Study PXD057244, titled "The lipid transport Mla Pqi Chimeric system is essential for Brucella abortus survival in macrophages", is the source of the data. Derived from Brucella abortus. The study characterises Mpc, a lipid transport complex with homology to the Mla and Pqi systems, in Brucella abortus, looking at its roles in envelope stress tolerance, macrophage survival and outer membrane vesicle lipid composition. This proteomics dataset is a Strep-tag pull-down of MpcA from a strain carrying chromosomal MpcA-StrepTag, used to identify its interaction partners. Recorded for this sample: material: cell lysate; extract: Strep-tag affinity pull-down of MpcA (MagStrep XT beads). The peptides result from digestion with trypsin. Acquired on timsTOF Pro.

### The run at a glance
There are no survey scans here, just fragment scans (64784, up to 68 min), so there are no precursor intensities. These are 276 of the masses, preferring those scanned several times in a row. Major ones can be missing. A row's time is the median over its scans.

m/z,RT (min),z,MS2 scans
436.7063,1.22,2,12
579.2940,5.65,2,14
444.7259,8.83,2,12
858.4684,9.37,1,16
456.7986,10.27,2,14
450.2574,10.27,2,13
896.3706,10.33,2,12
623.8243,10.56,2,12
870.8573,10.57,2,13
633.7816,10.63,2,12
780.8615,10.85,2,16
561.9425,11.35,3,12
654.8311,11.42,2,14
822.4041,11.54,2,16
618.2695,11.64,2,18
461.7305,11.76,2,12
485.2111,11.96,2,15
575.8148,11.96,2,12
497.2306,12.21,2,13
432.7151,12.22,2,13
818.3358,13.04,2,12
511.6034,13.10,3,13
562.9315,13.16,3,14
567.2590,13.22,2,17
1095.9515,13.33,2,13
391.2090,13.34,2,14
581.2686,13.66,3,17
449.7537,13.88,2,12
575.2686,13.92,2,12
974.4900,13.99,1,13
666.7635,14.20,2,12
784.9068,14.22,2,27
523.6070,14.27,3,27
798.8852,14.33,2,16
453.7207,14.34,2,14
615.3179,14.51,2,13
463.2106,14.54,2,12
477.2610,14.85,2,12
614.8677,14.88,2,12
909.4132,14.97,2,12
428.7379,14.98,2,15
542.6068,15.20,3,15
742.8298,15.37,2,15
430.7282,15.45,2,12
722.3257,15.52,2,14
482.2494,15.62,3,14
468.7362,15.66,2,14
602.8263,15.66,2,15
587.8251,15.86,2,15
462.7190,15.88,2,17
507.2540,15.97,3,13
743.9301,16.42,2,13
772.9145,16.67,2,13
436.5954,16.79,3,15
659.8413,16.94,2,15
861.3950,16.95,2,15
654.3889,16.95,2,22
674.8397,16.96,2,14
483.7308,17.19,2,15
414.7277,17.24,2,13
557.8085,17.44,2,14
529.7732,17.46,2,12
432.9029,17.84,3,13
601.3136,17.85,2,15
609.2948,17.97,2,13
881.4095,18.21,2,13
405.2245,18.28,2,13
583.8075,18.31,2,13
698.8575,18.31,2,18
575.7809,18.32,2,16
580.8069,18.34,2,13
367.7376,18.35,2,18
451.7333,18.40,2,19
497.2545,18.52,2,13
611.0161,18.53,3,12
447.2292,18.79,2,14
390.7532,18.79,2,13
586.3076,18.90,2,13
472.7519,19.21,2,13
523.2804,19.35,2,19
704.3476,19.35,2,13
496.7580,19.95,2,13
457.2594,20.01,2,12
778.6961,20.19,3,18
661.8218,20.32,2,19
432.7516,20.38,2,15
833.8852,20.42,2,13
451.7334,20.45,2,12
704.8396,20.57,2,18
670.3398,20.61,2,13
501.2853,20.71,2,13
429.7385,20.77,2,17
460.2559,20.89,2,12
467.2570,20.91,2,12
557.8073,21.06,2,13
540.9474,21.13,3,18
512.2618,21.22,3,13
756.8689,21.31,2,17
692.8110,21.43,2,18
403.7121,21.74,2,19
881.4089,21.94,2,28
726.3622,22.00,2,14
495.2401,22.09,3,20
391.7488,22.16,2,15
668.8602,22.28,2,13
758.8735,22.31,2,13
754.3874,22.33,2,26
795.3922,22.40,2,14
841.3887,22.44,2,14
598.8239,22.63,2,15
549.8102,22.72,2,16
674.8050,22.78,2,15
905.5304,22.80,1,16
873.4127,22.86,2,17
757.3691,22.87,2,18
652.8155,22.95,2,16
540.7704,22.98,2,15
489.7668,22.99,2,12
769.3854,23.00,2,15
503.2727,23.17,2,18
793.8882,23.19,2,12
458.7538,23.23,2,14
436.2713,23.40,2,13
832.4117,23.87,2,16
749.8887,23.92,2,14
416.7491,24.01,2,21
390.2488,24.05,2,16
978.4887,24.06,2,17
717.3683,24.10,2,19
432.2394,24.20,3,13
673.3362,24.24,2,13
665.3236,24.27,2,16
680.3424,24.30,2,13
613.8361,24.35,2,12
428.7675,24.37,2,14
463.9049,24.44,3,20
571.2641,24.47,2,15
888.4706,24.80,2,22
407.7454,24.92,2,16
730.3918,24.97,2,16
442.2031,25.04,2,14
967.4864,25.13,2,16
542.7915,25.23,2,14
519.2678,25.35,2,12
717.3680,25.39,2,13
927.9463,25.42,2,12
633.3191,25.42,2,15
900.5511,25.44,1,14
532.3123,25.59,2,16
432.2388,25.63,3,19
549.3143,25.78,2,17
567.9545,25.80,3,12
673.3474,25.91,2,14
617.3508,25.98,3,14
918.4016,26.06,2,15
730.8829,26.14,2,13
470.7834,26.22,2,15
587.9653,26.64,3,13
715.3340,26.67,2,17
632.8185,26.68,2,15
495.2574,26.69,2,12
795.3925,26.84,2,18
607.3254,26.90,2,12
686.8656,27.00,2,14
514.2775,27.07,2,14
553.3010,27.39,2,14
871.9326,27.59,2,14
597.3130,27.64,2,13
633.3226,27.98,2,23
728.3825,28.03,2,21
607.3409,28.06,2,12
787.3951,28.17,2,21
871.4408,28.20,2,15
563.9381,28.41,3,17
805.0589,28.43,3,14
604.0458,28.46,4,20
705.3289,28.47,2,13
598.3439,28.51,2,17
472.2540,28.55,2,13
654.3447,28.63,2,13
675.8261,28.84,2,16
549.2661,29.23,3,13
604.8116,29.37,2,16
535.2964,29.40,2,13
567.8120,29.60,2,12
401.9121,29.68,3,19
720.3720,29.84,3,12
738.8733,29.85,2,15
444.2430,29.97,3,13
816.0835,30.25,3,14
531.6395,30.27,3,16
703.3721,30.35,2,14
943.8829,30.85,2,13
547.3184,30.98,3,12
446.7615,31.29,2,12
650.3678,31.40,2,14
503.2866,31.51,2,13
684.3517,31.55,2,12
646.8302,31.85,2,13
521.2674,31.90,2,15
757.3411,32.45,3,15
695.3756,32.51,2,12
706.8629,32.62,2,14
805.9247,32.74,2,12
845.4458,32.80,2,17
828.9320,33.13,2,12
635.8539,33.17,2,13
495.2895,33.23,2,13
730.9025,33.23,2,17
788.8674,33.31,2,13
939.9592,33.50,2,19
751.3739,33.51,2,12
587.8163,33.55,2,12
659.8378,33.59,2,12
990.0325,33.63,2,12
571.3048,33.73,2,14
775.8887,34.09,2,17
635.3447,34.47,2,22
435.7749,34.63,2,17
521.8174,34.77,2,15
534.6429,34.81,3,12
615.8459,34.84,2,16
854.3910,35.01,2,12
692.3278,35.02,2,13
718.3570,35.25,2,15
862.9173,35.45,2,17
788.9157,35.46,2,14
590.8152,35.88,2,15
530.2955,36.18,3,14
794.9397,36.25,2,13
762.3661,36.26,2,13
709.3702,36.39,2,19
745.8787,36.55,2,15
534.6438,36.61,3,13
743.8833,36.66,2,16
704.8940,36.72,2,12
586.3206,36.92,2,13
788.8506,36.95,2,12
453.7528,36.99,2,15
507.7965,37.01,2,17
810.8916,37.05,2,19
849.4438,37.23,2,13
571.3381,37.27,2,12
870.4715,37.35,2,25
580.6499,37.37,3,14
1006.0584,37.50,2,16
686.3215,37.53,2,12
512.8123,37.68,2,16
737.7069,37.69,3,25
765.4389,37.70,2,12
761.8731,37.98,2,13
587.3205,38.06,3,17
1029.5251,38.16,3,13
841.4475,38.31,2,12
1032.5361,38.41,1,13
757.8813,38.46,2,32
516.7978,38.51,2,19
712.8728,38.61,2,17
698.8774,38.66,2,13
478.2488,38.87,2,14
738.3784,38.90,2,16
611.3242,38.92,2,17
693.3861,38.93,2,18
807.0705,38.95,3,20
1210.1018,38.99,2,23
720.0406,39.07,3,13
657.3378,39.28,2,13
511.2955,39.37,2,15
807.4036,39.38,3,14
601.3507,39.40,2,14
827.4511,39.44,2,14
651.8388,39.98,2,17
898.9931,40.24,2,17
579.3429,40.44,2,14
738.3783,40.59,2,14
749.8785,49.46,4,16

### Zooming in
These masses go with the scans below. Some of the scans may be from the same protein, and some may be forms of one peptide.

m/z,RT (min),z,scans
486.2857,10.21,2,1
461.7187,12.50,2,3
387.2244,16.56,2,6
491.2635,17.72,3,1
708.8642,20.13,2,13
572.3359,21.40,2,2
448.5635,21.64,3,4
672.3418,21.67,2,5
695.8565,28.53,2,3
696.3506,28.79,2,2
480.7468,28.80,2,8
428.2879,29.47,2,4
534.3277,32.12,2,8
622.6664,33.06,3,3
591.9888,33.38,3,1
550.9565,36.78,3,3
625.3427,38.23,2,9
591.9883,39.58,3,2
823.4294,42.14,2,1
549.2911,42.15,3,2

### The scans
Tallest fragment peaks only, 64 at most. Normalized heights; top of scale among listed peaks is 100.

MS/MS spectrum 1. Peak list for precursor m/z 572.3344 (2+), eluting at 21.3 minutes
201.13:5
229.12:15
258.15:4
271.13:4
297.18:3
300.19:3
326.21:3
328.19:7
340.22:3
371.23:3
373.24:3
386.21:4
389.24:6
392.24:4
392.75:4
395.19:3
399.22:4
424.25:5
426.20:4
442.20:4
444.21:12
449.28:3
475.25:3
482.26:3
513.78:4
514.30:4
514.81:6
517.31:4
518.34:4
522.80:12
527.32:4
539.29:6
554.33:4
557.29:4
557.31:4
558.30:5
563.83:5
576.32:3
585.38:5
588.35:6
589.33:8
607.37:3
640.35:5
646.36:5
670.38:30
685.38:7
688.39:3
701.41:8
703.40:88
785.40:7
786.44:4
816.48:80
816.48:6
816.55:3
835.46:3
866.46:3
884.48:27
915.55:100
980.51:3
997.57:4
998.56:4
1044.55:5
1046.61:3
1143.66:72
Explained peaks:
y3 +ELK	389.24
y6 +GEK	703.40
y7 +L	816.48
y8 +V	915.55
y9²⁺ +E	522.80
b2 +VE	229.12
b3 +V	328.19
b8	884.48
b9 +L	997.57
y3-H2O	371.23
y6-H2O	685.38
y8-H2O²⁺	449.28
y9-NH3²⁺	514.30
b8-H2O	866.46
a2	201.13
a3	300.19
parent-NH3²⁺	563.83
parent	1143.66
int EVLG	399.22
int GEKE	444.21
b9 isotope	998.56
Interpretation: VEVLGEKELK
Match probability: 0.99
Other contenders: nothing close

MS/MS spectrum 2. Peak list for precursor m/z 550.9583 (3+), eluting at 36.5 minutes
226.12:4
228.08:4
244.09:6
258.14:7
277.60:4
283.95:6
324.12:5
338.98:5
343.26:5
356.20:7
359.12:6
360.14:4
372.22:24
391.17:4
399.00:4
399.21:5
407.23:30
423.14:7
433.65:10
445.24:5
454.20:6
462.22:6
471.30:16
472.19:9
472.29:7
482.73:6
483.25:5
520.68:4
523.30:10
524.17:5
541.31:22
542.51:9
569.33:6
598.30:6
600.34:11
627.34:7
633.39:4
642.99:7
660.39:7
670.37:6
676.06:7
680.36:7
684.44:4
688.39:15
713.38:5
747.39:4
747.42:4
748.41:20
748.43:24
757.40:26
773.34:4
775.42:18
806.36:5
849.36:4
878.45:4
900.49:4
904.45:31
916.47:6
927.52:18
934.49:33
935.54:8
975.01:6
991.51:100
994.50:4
Explained peaks:
y3 +PQK	372.22
y4 +V	471.30
y5 +E	600.34
y6 +F	747.39
b5	541.31
b6 +F	688.39
b7 +S	775.42
b8 +E	904.45
y2-NH3	258.14
b5-H2O	523.30
b6-H2O	670.37
b7-H2O	757.40
a6	660.39
a7	747.42
Interpretation: RPSISFSEFEVPQK
Match probability: 0.99
Other contenders: nothing close

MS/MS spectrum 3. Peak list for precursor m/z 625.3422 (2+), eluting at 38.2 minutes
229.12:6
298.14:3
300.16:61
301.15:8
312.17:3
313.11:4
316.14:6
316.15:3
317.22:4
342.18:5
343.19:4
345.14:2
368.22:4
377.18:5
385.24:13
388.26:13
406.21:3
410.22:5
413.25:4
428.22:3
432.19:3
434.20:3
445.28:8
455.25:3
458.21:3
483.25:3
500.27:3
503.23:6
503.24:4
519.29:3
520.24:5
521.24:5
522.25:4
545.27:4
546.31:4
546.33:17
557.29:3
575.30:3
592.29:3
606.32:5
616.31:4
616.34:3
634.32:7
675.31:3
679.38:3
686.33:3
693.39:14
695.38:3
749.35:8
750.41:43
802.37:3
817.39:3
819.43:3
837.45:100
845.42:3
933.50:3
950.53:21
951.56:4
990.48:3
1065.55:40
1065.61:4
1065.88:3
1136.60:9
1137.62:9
Explained peaks:
y3 +LGK	317.22
y4 +A	388.26
y5 +G	445.28
y6 +T	546.33
y7 +F	693.39
y8 +G	750.41
y9 +S	837.45
y10 +I	950.53
y11 +D	1065.55
y12 +A	1136.60
b3 +IAD	300.16
b5 +IS	500.27
b6 +G	557.29
y9-H2O	819.43
y9-H2O²⁺	410.22
y10-NH3	933.50
parent-H2O²⁺	616.34
int DI	229.12
int DIS	316.15
int FTGA	377.18
Interpretation: IADISGFTGALGK
Match probability: 0.99
Other contenders: nothing close

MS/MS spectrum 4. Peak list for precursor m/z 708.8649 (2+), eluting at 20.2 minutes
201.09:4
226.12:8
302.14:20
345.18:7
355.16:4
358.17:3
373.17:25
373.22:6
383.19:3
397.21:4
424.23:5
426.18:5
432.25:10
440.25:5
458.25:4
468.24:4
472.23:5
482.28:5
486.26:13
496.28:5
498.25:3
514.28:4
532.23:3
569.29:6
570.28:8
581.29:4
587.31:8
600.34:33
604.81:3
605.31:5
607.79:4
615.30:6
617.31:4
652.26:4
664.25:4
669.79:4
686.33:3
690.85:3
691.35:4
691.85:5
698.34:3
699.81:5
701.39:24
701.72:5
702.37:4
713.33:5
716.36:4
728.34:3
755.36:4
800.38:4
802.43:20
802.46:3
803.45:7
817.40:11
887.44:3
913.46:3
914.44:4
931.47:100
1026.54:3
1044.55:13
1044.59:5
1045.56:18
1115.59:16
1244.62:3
Explained peaks:
y4	432.25
y6 +PA	600.34
y7 +T	701.39
y8 +T	802.43
y9 +E	931.47
y10 +I	1044.55
y11 +A	1115.59
y12 +E	1244.62
b3 +TAE	302.14
b4 +A	373.17
b5 +I	486.26
b6 +E	615.30
b7 +T	716.36
b8 +T	817.40
b9 +P	914.44
y9-H2O	913.46
y10-H2O	1026.54
y10-NH3²⁺	514.28
b4-H2O	355.16
b5-H2O	468.24
b7-H2O	698.34
a4	345.18
a6	587.31
int AE	201.09
Interpretation: TAEAIETTPAGVEK
Match probability: 0.99
Other contenders: nothing close

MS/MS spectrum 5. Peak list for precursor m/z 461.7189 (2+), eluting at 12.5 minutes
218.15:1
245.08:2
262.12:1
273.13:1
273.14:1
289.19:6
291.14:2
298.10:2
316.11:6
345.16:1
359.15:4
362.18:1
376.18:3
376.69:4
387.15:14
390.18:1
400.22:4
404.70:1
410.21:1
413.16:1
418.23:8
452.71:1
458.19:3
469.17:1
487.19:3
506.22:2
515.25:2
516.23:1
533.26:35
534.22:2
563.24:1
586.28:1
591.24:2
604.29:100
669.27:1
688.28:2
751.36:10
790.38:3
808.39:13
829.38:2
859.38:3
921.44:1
Explained peaks:
y2 +AK	218.15
y3 +A	289.19
y4 +E	418.23
y5 +D	533.26
y6 +A	604.29
y7 +F	751.36
y7²⁺	376.18
y8 +G	808.39
y8²⁺	404.70
b5	390.18
y4-H2O	400.22
y5-H2O	515.25
y5-NH3	516.23
y6-H2O	586.28
y8-H2O	790.38
b6-H2O	487.19
a5	362.18
parent-H2O²⁺	452.71
int DE	245.08
int ADE-H2O	298.10
int ADE	316.11
int ADEA	387.15
Interpretation: GGGFADEAAK
Match probability: 0.99
Other contenders: nothing close

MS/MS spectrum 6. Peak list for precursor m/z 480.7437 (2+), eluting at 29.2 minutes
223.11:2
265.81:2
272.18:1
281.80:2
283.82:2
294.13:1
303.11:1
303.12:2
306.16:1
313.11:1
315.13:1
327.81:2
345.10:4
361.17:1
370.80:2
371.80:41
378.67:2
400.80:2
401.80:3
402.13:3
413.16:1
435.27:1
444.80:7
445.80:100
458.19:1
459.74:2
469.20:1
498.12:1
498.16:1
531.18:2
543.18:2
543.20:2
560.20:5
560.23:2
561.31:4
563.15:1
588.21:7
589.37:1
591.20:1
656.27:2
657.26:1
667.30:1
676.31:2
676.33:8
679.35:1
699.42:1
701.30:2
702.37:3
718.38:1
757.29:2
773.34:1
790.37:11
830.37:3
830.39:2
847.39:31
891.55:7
Explained peaks:
y4	561.31
y5 +D	676.33
y6 +N	790.37
y7 +G	847.39
b6	701.30
y6-NH3	773.34
y7-NH3	830.37
int NDD	345.10
int GNDD	402.13
int NDDW	531.18
Interpretation: LGNDDWLK
Match probability: 0.99
Other contenders: nothing close

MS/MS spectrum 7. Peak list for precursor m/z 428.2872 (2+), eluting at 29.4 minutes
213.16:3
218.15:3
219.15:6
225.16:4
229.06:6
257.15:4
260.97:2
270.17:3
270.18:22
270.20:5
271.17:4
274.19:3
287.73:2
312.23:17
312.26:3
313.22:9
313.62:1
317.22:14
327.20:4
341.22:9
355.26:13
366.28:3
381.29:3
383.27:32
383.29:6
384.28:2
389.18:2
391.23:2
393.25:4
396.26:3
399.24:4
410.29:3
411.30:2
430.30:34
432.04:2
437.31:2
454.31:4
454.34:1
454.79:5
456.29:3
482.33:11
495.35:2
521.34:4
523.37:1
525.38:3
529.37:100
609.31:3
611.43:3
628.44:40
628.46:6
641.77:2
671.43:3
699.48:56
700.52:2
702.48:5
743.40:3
Explained peaks:
y2 +AK	218.15
y3 +V	317.22
y4 +L	430.30
y5 +V	529.37
y6 +V	628.44
y7 +A	699.48
b4	327.20
b6-H2O	521.34
int VAV	270.18
int VVL	312.23
int AVVL	383.27
int VVLV	411.30
Interpretation: GVAVVLVAK
Match probability: 0.99
Other contenders: nothing close

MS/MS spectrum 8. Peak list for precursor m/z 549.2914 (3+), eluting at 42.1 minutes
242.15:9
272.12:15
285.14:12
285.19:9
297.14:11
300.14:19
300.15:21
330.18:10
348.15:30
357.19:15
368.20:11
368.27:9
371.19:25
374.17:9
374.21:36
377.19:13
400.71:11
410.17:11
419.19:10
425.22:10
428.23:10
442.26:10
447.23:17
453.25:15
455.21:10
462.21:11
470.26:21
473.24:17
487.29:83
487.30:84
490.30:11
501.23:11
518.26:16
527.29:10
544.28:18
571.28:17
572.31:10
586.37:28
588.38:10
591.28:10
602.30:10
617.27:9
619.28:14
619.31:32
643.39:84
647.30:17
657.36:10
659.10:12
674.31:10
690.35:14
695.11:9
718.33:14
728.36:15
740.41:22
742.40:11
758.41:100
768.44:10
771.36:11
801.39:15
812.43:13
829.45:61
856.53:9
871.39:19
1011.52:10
Explained peaks:
y3 +QAR	374.21
y4 +I	487.29
y5 +V	586.37
y6 +G	643.39
y7 +D	758.41
y8 +A	829.45
b3 +AFE	348.15
b4 +V	447.23
b5 +A	518.26
b6 +E	647.30
b7 +A	718.33
y3-NH3	357.19
y7-H2O	740.41
y7-NH3²⁺	371.19
y8-NH3	812.43
a6	619.31
int IQ	242.15
int AEA	272.12
int EVA	300.15
Interpretation: AFEVAEAVADGVIQAR
Match probability: 0.99
Other contenders: nothing close

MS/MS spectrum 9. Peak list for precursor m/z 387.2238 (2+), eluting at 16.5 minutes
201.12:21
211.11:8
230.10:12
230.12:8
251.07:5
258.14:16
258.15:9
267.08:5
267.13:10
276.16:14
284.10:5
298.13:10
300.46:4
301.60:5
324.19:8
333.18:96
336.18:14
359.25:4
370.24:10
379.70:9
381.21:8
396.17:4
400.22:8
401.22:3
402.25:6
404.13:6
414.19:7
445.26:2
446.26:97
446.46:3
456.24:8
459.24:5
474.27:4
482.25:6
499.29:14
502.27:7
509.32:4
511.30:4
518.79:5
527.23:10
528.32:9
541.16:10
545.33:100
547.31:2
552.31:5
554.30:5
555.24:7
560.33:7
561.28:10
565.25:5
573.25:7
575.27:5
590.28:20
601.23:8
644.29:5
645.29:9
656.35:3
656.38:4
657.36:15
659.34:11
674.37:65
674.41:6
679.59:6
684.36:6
Relative to scan 1, this peptide measures about 370.22 Da lighter. Shifted by that mass: scan 1's y6 to 333.18 (y3 here), y7 to 446.26 (y4 here), y8 to 545.33 (y5 here).
Explained peaks:
y2 +EK	276.16
y3 +G	333.18
y4 +L	446.26
y5 +V	545.33
y6 +E	674.37
y2-H2O	258.14
b2-H2O	211.11
a2	201.12
Interpretation: VEVLGEK
Match probability: 0.99
Other contenders: nothing close

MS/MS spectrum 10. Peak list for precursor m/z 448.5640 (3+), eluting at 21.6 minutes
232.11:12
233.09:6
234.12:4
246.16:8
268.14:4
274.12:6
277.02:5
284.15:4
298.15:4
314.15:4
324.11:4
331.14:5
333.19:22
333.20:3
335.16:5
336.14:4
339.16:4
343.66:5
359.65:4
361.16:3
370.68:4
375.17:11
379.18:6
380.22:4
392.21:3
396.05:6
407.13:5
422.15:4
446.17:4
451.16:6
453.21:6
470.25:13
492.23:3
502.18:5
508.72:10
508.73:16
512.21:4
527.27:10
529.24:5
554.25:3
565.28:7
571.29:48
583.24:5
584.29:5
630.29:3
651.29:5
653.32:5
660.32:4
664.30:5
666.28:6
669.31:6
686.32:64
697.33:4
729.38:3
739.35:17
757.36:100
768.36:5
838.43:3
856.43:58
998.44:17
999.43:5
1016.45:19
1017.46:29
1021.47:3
Explained peaks:
y2 +AR	246.16
y3 +S	333.19
y4 +H	470.25
y5 +T	571.29
y6 +D	686.32
y6²⁺	343.66
y7 +A	757.36
y7²⁺	379.18
y8 +V	856.43
y9 +C(+57.02)	1016.45
y9²⁺	508.73
y10²⁺ +I	565.28
y7-H2O	739.35
y7-NH3²⁺	370.68
y9-H2O	998.44
y9-NH3	999.43
int IC(+57.02)	274.12
int C(+57.02)VA	331.14
int TIC(+57.02)	375.17
Interpretation: ITIC(+57.02)VADTHSAR
Match probability: 0.99
Other contenders: nothing close

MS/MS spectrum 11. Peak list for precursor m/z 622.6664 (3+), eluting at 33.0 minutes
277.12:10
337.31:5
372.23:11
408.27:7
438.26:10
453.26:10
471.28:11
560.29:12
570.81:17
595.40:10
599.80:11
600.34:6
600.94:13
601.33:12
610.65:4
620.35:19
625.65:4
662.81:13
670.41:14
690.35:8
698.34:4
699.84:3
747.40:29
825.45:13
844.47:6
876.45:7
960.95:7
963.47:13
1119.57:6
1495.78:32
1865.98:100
Against scan 2, this peptide measures about 215.12 Da heavier. Recurring here: that scan's y5 and y6. Shifted by that mass: that scan's b8 to 1119.57 (b10 here).
Explained peaks:
y4	471.28
y5 +E	600.34
y6 +F	747.40
y7 +E	876.45
y8 +S	963.47
b3 +SKR	372.23
b10	1119.57
b10²⁺	560.29
b12²⁺ +FE	698.34
y12-H2O²⁺	690.35
Interpretation: SKRPSISFSEFEVPQK
Match probability: 0.90
Other contenders: nothing close

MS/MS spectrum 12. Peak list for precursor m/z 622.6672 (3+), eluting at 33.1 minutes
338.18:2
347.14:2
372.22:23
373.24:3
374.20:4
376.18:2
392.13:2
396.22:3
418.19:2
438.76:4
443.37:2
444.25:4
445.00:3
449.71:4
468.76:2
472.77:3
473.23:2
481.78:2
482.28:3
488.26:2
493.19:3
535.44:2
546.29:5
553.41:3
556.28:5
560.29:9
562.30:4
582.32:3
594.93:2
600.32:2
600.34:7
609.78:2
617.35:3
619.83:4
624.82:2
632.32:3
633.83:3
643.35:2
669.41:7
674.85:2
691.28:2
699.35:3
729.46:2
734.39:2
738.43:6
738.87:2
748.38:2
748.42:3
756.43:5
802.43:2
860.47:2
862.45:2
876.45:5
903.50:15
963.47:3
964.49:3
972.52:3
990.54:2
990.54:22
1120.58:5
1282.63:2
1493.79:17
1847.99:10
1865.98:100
Same precursor as scan 11 and at about the same time. The peaks in common include scan 11's b10²⁺, y5, y7 and y8.
Explained peaks:
y3 +PQK	372.22
y5 +EV	600.34
y7 +EF	876.45
y8 +S	963.47
y12²⁺	699.35
b6	669.41
b7 +S	756.43
b8 +F	903.50
b9 +S	990.54
b10²⁺ +E	560.29
b11²⁺ +F	633.83
y5-H2O	582.32
b7-H2O	738.43
b11-H2O²⁺	624.82
parent	1865.98
int FEV	376.18
int SEFE	493.19
Interpretation: SKRPSISFSEFEVPQK
Match probability: 0.99
Other contenders: nothing close

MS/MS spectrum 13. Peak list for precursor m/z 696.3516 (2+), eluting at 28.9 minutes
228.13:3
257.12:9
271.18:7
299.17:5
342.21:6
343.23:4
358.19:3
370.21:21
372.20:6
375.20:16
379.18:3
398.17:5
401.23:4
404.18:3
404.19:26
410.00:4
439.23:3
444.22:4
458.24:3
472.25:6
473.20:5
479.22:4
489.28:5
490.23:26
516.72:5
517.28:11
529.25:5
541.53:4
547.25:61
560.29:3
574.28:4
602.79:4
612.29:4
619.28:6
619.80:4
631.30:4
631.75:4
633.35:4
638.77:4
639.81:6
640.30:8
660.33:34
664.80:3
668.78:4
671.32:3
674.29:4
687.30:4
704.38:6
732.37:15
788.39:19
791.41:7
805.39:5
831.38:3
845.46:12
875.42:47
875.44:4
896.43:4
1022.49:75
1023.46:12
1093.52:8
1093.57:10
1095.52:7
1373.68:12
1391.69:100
Explained peaks:
y3 +AER	375.20
y4 +N(+0.98)	490.23
y5 +G	547.25
y6 +I	660.33
y7 +Q	788.39
y8 +S	875.42
y9 +F	1022.49
y10 +A	1093.52
y13²⁺ +GGA	639.81
b3 +IGG	228.13
b4 +A	299.17
b5 +A	370.21
b6 +F	517.28
b8 +SQ	732.37
b9 +I	845.46
y4-NH3	473.20
y5-H2O	529.25
y11-NH3²⁺	574.28
y12-NH3²⁺	602.79
y13-NH3²⁺	631.30
a4	271.18
a5	342.21
a6	489.28
a8	704.38
parent	1391.69
int GGAA	257.12
y13²⁺ isotope	640.30
Interpretation: IGGAAFSQIGN(+0.98)AER
Match probability: 0.99
Other contenders: nothing close

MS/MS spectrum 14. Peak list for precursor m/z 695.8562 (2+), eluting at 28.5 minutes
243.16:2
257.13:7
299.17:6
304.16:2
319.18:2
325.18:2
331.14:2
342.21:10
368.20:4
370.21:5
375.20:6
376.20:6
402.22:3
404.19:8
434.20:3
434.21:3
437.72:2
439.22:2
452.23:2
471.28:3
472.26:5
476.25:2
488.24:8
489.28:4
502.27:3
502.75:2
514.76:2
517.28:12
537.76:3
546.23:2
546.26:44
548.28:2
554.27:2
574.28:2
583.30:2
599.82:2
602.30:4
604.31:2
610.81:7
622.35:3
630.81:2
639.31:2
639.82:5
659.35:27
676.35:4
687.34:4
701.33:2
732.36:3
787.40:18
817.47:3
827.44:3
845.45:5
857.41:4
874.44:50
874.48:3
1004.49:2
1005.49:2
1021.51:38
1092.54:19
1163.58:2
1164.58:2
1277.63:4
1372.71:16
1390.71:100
Compared with scan 13, this peptide measures about 0.99 Da lighter. Recurring here: that scan's b4, b5, b6, b8, b9 and y3. Shifted by that mass: that scan's y5 to 546.26, y6 to 659.35, y7 to 787.40, y8 to 874.44, y9 to 1021.51.
Explained peaks:
y2 +ER	304.16
y3 +A	375.20
y5 +GN	546.26
y6 +I	659.35
y7 +Q	787.40
y8 +S	874.44
y8²⁺	437.72
y9 +F	1021.51
y10 +A	1092.54
y11 +A	1163.58
y12²⁺ +G	610.81
y13 +G	1277.63
y13²⁺	639.31
b4	299.17
b5 +A	370.21
b6 +F	517.28
b7 +S	604.31
b8 +Q	732.36
b9 +I	845.45
y8-NH3	857.41
y9-NH3	1004.49
y9-NH3²⁺	502.75
y10-H2O²⁺	537.76
y12-NH3²⁺	602.30
y13-NH3²⁺	630.81
b9-H2O	827.44
a5	342.21
a6	489.28
parent-NH3²⁺	687.34
parent	1390.71
int GGAA	257.13
int FSQI	476.25
y11 isotope	1164.58
Interpretation: IGGAAFSQIGNAER
Match probability: 0.99
Other contenders: nothing close

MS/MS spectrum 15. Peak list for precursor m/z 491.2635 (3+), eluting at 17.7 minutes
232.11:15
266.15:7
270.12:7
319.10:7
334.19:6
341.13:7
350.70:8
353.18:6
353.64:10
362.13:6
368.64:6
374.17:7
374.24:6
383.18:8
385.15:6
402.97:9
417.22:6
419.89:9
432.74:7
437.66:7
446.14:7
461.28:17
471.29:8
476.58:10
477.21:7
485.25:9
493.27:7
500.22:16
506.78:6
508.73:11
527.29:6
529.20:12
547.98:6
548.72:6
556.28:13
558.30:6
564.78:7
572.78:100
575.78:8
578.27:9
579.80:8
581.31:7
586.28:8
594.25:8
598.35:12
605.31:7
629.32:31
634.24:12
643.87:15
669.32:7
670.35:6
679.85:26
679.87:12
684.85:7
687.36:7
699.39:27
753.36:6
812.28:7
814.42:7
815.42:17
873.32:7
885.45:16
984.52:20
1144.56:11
Against scan 10, this peptide measures about 128.10 Da heavier. Moved by the same mass: scan 10's y3 to 461.28 (y4 here), y4 to 598.35 (y5 here), y5 to 699.39 (y6 here), y6 to 814.42 (y7 here), y7 to 885.45 (y8 here).
Explained peaks:
y4	461.28
y5 +H	598.35
y6 +T	699.39
y7 +D	814.42
y8 +A	885.45
y9 +V	984.52
y10 +C(+57.02)	1144.56
y10²⁺	572.78
y11²⁺ +I	629.32
y11³⁺	419.89
y12²⁺ +T	679.85
y5-NH3	581.31
parent-H2O³⁺	485.25
Interpretation: ITIC(+57.02)VADTHSARK
Match probability: 0.99
Other contenders: nothing close

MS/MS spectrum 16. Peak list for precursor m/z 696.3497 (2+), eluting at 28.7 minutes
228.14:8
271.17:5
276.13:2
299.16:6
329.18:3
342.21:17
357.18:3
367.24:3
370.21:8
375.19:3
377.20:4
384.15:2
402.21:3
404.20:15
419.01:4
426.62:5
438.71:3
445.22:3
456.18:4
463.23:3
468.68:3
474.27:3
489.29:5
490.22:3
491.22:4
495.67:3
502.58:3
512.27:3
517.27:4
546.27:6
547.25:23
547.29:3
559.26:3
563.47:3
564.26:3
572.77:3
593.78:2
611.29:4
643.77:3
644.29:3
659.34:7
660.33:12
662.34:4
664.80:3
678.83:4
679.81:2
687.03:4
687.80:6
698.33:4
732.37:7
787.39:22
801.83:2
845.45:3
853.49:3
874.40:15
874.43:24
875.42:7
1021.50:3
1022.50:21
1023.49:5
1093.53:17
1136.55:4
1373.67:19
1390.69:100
The same precursor as scan 13 and at about the same time. The peaks in common include scan 13's b9, y3, y4, y5, y6, y8, y9 and y10.
Explained peaks:
y3 +AER	375.19
y4 +N(+0.98)	490.22
y5 +G	547.25
y6 +I	660.33
y8 +SQ	875.42
y9 +F	1022.50
y10 +A	1093.53
y12²⁺ +GA	611.29
b3 +IGG	228.14
b5 +AA	370.21
b6 +F	517.27
b8 +SQ	732.37
b9 +I	845.45
a5	342.21
int SQI	329.18
int IGN(+0.98)A	357.18
Interpretation: IGGAAFSQIGN(+0.98)AER
Match probability: 0.98
Other contenders: nothing close

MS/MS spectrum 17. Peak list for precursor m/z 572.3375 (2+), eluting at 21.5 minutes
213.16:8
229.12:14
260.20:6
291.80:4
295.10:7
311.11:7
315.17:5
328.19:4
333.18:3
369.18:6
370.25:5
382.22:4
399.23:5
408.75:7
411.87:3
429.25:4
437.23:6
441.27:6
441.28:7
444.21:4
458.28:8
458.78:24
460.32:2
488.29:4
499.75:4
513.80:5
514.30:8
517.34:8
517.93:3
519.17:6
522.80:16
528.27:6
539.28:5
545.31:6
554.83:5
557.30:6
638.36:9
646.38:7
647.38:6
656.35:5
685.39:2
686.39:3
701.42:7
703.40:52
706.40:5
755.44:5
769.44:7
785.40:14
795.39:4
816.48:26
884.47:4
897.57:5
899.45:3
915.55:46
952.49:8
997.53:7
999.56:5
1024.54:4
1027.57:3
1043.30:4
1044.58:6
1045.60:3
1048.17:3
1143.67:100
The same precursor as scan 1 and at about the same time. The peaks in common include scan 1's b2, b3, b8, y6, y7, y8 and y9²⁺.
Explained peaks:
y2 +LK	260.20
y4 +KE	517.34
y5 +E	646.38
y6 +G	703.40
y7 +L	816.48
y7²⁺	408.75
y8 +V	915.55
y8²⁺	458.28
y9 +E	1044.58
y9²⁺	522.80
b2 +VE	229.12
b3 +V	328.19
b4 +L	441.27
b7 +GEK	755.44
b8 +E	884.47
y6-H2O	685.39
y9-NH3	1027.57
y9-H2O²⁺	513.80
y9-NH3²⁺	514.30
parent	1143.67
int VL	213.16
int GEK	315.17
int EVLG	399.23
int GEKE	444.21
Interpretation: VEVLGEKELK
Match probability: 0.99
Other contenders: nothing close

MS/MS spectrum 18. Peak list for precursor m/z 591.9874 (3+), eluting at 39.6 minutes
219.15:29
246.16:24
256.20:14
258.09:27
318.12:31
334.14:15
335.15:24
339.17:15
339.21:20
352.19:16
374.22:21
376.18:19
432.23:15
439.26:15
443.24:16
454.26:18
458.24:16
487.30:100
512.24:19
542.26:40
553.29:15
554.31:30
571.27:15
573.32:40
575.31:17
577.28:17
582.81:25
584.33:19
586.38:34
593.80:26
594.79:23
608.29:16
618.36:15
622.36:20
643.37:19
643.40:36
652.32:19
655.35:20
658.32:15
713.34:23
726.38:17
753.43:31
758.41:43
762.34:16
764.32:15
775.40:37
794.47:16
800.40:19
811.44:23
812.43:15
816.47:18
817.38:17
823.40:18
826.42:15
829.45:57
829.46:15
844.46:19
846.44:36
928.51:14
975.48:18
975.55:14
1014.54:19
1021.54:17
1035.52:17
Relative to scan 8, this peptide measures about 128.09 Da heavier. The peaks in common include that scan's y3, y4, y6, y7 and y8. Moved by the same mass: that scan's b4 to 575.31 (b5 here), b6 to 775.40 (b7 here).
Explained peaks:
y2 +AR	246.16
y3 +Q	374.22
y4 +I	487.30
y6 +GV	643.40
y7 +D	758.41
y8 +A	829.45
y9 +V	928.51
b5	575.31
b7 +AE	775.40
b8 +A	846.44
b12²⁺	594.79
y8-H2O	811.44
y8-NH3	812.43
b4-H2O	458.24
int FEV	376.18
Interpretation: KAFEVAEAVADGVIQAR
Match probability: 0.99
Other contenders: nothing close

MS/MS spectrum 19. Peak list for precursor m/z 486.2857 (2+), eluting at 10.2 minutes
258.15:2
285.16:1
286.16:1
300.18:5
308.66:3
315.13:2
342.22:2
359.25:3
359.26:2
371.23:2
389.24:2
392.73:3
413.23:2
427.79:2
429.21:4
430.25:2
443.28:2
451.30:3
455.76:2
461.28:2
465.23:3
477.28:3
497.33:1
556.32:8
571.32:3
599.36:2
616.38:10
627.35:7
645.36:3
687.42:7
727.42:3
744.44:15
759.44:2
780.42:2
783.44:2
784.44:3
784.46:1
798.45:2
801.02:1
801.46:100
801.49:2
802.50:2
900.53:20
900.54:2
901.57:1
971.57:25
Explained peaks:
y5	616.38
y6 +A	687.42
y7 +G	744.44
y8 +G	801.46
y9 +V	900.53
b4	285.16
y3-NH3	342.22
y5-NH3	599.36
y5-NH3²⁺	300.18
y7-NH3	727.42
y8-H2O	783.44
y8-NH3	784.44
b9-NH3	780.42
parent-H2O²⁺	477.28
parent	971.57
int EK	258.15
int GGAE	315.13
int EKI	371.23
Interpretation: AVGGAEKIAR
Match probability: 0.99
Other contenders: nothing close

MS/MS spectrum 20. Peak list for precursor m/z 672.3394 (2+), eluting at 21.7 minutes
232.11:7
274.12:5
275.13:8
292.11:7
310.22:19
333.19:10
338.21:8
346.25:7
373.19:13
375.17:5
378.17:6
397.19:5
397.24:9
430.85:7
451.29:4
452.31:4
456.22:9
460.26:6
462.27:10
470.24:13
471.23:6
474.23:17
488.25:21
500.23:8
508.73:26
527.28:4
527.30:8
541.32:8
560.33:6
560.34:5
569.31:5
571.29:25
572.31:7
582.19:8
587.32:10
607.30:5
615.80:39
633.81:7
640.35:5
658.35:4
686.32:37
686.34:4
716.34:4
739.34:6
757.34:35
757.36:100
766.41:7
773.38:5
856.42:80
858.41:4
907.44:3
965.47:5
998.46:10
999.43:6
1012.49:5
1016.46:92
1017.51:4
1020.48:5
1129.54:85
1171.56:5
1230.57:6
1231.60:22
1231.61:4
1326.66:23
Same neutral mass as scan 10, in a different charge state and at about the same time. The peaks in common include scan 10's y3, y4, y5, y6, y7, y8, y9 and y9²⁺.
Explained peaks:
y3 +SAR	333.19
y4 +H	470.24
y5 +T	571.29
y6 +D	686.32
y7 +A	757.36
y8 +V	856.42
y9 +C(+57.02)	1016.46
y9²⁺	508.73
y10 +I	1129.54
y11 +T	1230.57
y11²⁺	615.80
b4	488.25
b5 +V	587.32
b6 +A	658.35
b7 +D	773.38
y7-H2O	739.34
y9-H2O	998.46
y9-NH3	999.43
y9-NH3²⁺	500.23
b3-H2O	310.22
b5-H2O	569.31
b6-H2O	640.35
a4	460.26
int IC(+57.02)	274.12
int IC(+57.02)V	373.19
int TIC(+57.02)	375.17
int TIC(+57.02)V	474.23
Interpretation: ITIC(+57.02)VADTHSAR
Match probability: 0.99
Other contenders: nothing close

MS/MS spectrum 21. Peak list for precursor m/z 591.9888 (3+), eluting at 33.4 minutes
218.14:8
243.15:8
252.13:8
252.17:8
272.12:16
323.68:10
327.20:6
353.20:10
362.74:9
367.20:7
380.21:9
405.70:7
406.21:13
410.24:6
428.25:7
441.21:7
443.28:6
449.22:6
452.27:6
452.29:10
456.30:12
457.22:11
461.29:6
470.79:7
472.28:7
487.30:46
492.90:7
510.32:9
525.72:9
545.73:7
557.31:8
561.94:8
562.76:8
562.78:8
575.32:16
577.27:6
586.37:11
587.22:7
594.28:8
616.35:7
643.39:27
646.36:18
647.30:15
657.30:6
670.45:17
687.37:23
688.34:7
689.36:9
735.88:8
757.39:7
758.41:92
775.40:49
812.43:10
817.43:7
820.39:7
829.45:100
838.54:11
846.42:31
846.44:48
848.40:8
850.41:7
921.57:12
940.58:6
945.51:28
Same precursor as scan 18, but 6 min earlier. Shared peaks include scan 18's b5, b7, b8, y4, y6, y7 and y8.
Explained peaks:
y4	487.30
y5 +V	586.37
y6 +G	643.39
y7 +D	758.41
y8 +A	829.45
b5	575.32
b6 +A	646.36
b6²⁺	323.68
b7 +E	775.40
b8 +A	846.44
b9 +V	945.51
y8-NH3	812.43
b5-H2O	557.31
b7-H2O	757.39
Interpretation: KAFEVAEAVADGVIQAR
Match probability: 0.99
Other contenders: nothing close

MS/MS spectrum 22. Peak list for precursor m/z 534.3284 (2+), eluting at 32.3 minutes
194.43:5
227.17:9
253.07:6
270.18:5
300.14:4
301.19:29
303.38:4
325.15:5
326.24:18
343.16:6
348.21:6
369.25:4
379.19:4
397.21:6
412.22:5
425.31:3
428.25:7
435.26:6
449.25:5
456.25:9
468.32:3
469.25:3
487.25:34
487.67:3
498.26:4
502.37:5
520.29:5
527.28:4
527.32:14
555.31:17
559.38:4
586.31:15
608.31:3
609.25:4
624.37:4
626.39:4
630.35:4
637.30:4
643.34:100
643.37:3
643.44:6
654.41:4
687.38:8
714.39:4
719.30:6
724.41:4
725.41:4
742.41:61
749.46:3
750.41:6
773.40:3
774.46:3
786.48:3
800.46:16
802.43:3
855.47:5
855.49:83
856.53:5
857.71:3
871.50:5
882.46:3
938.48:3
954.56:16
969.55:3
Explained peaks:
y3 +PGK	301.19
y5 +GE	487.25
y6 +V	586.31
y7 +G	643.34
y8 +V	742.41
y9 +L	855.49
y9²⁺	428.25
y10 +V	954.56
b3 +IVL	326.24
b4 +V	425.31
y4-H2O	412.22
y5-H2O	469.25
y8-H2O	724.41
b8-H2O	749.46
int GVGE	343.16
Interpretation: IVLVGVGEPGK
Match probability: 0.99
Other contenders: nothing close

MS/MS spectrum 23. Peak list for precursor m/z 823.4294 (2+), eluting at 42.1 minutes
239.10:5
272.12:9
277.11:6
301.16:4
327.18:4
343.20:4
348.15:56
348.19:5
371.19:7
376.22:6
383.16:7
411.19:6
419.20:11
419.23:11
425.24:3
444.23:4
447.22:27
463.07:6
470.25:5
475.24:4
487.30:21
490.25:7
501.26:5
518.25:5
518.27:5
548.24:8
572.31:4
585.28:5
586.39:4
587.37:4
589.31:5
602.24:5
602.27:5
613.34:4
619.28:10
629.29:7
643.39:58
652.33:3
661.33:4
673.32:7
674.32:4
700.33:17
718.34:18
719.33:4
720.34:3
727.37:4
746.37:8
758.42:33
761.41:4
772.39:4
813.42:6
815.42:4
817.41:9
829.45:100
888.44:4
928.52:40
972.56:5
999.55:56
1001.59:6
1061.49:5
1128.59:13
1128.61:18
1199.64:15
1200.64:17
Same neutral mass as scan 8, at another charge and at about the same time. The peaks in common include that scan's b3, b4, b5, b7, y4, y6, y7 and y8.
Explained peaks:
y4	487.30
y6 +GV	643.39
y7 +D	758.42
y8 +A	829.45
y9 +V	928.52
y10 +A	999.55
y11 +E	1128.61
y12 +A	1199.64
b3 +AFE	348.15
b4 +V	447.22
b5 +A	518.27
b7 +EA	718.34
b8 +V	817.41
b9 +A	888.44
b6-H2O	629.29
b7-H2O	700.33
a4	419.23
int VAEA	371.19
y12 isotope	1200.64
Interpretation: AFEVAEAVADGVIQAR
Match probability: 0.99
Other contenders: nothing close

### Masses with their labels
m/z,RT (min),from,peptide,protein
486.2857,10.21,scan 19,AVGGAEKIAR,pepA
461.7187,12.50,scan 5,GGGFADEAAK,pepA
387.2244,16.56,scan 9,VEVLGEK,pepA
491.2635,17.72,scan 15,ITIC(+57.02)VADTHSARK,pepA
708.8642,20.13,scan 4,TAEAIETTPAGVEK,pepA
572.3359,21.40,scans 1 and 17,VEVLGEKELK,pepA
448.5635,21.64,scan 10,ITIC(+57.02)VADTHSAR,pepA
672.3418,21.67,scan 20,ITIC(+57.02)VADTHSAR,pepA
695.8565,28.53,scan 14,IGGAAFSQIGNAER,pepA
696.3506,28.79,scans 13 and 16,IGGAAFSQIGN(+0.98)AER,pepA
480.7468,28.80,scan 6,LGNDDWLK,pepA
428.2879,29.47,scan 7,GVAVVLVAK,pepA
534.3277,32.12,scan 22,IVLVGVGEPGK,pepA
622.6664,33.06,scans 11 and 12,SKRPSISFSEFEVPQK,pepA
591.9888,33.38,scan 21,KAFEVAEAVADGVIQAR,pepA
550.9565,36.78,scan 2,RPSISFSEFEVPQK,pepA
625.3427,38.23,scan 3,IADISGFTGALGK,pepA
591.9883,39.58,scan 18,KAFEVAEAVADGVIQAR,pepA
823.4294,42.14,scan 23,AFEVAEAVADGVIQAR,pepA
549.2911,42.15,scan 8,AFEVAEAVADGVIQAR,pepA

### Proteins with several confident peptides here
- Scans 1, 2, 3, 4, 5, 6, 7, 8, 9, 10, 11, 12, 13, 14, 15, 16, 17, 18, 19, 20, 21, 22 and 23: 16 peptides of Probable cytosol aminopeptidase (pepA, Q57E51). These scans cover residues 2-106, 157-185 and 214-223 of its 497 residues.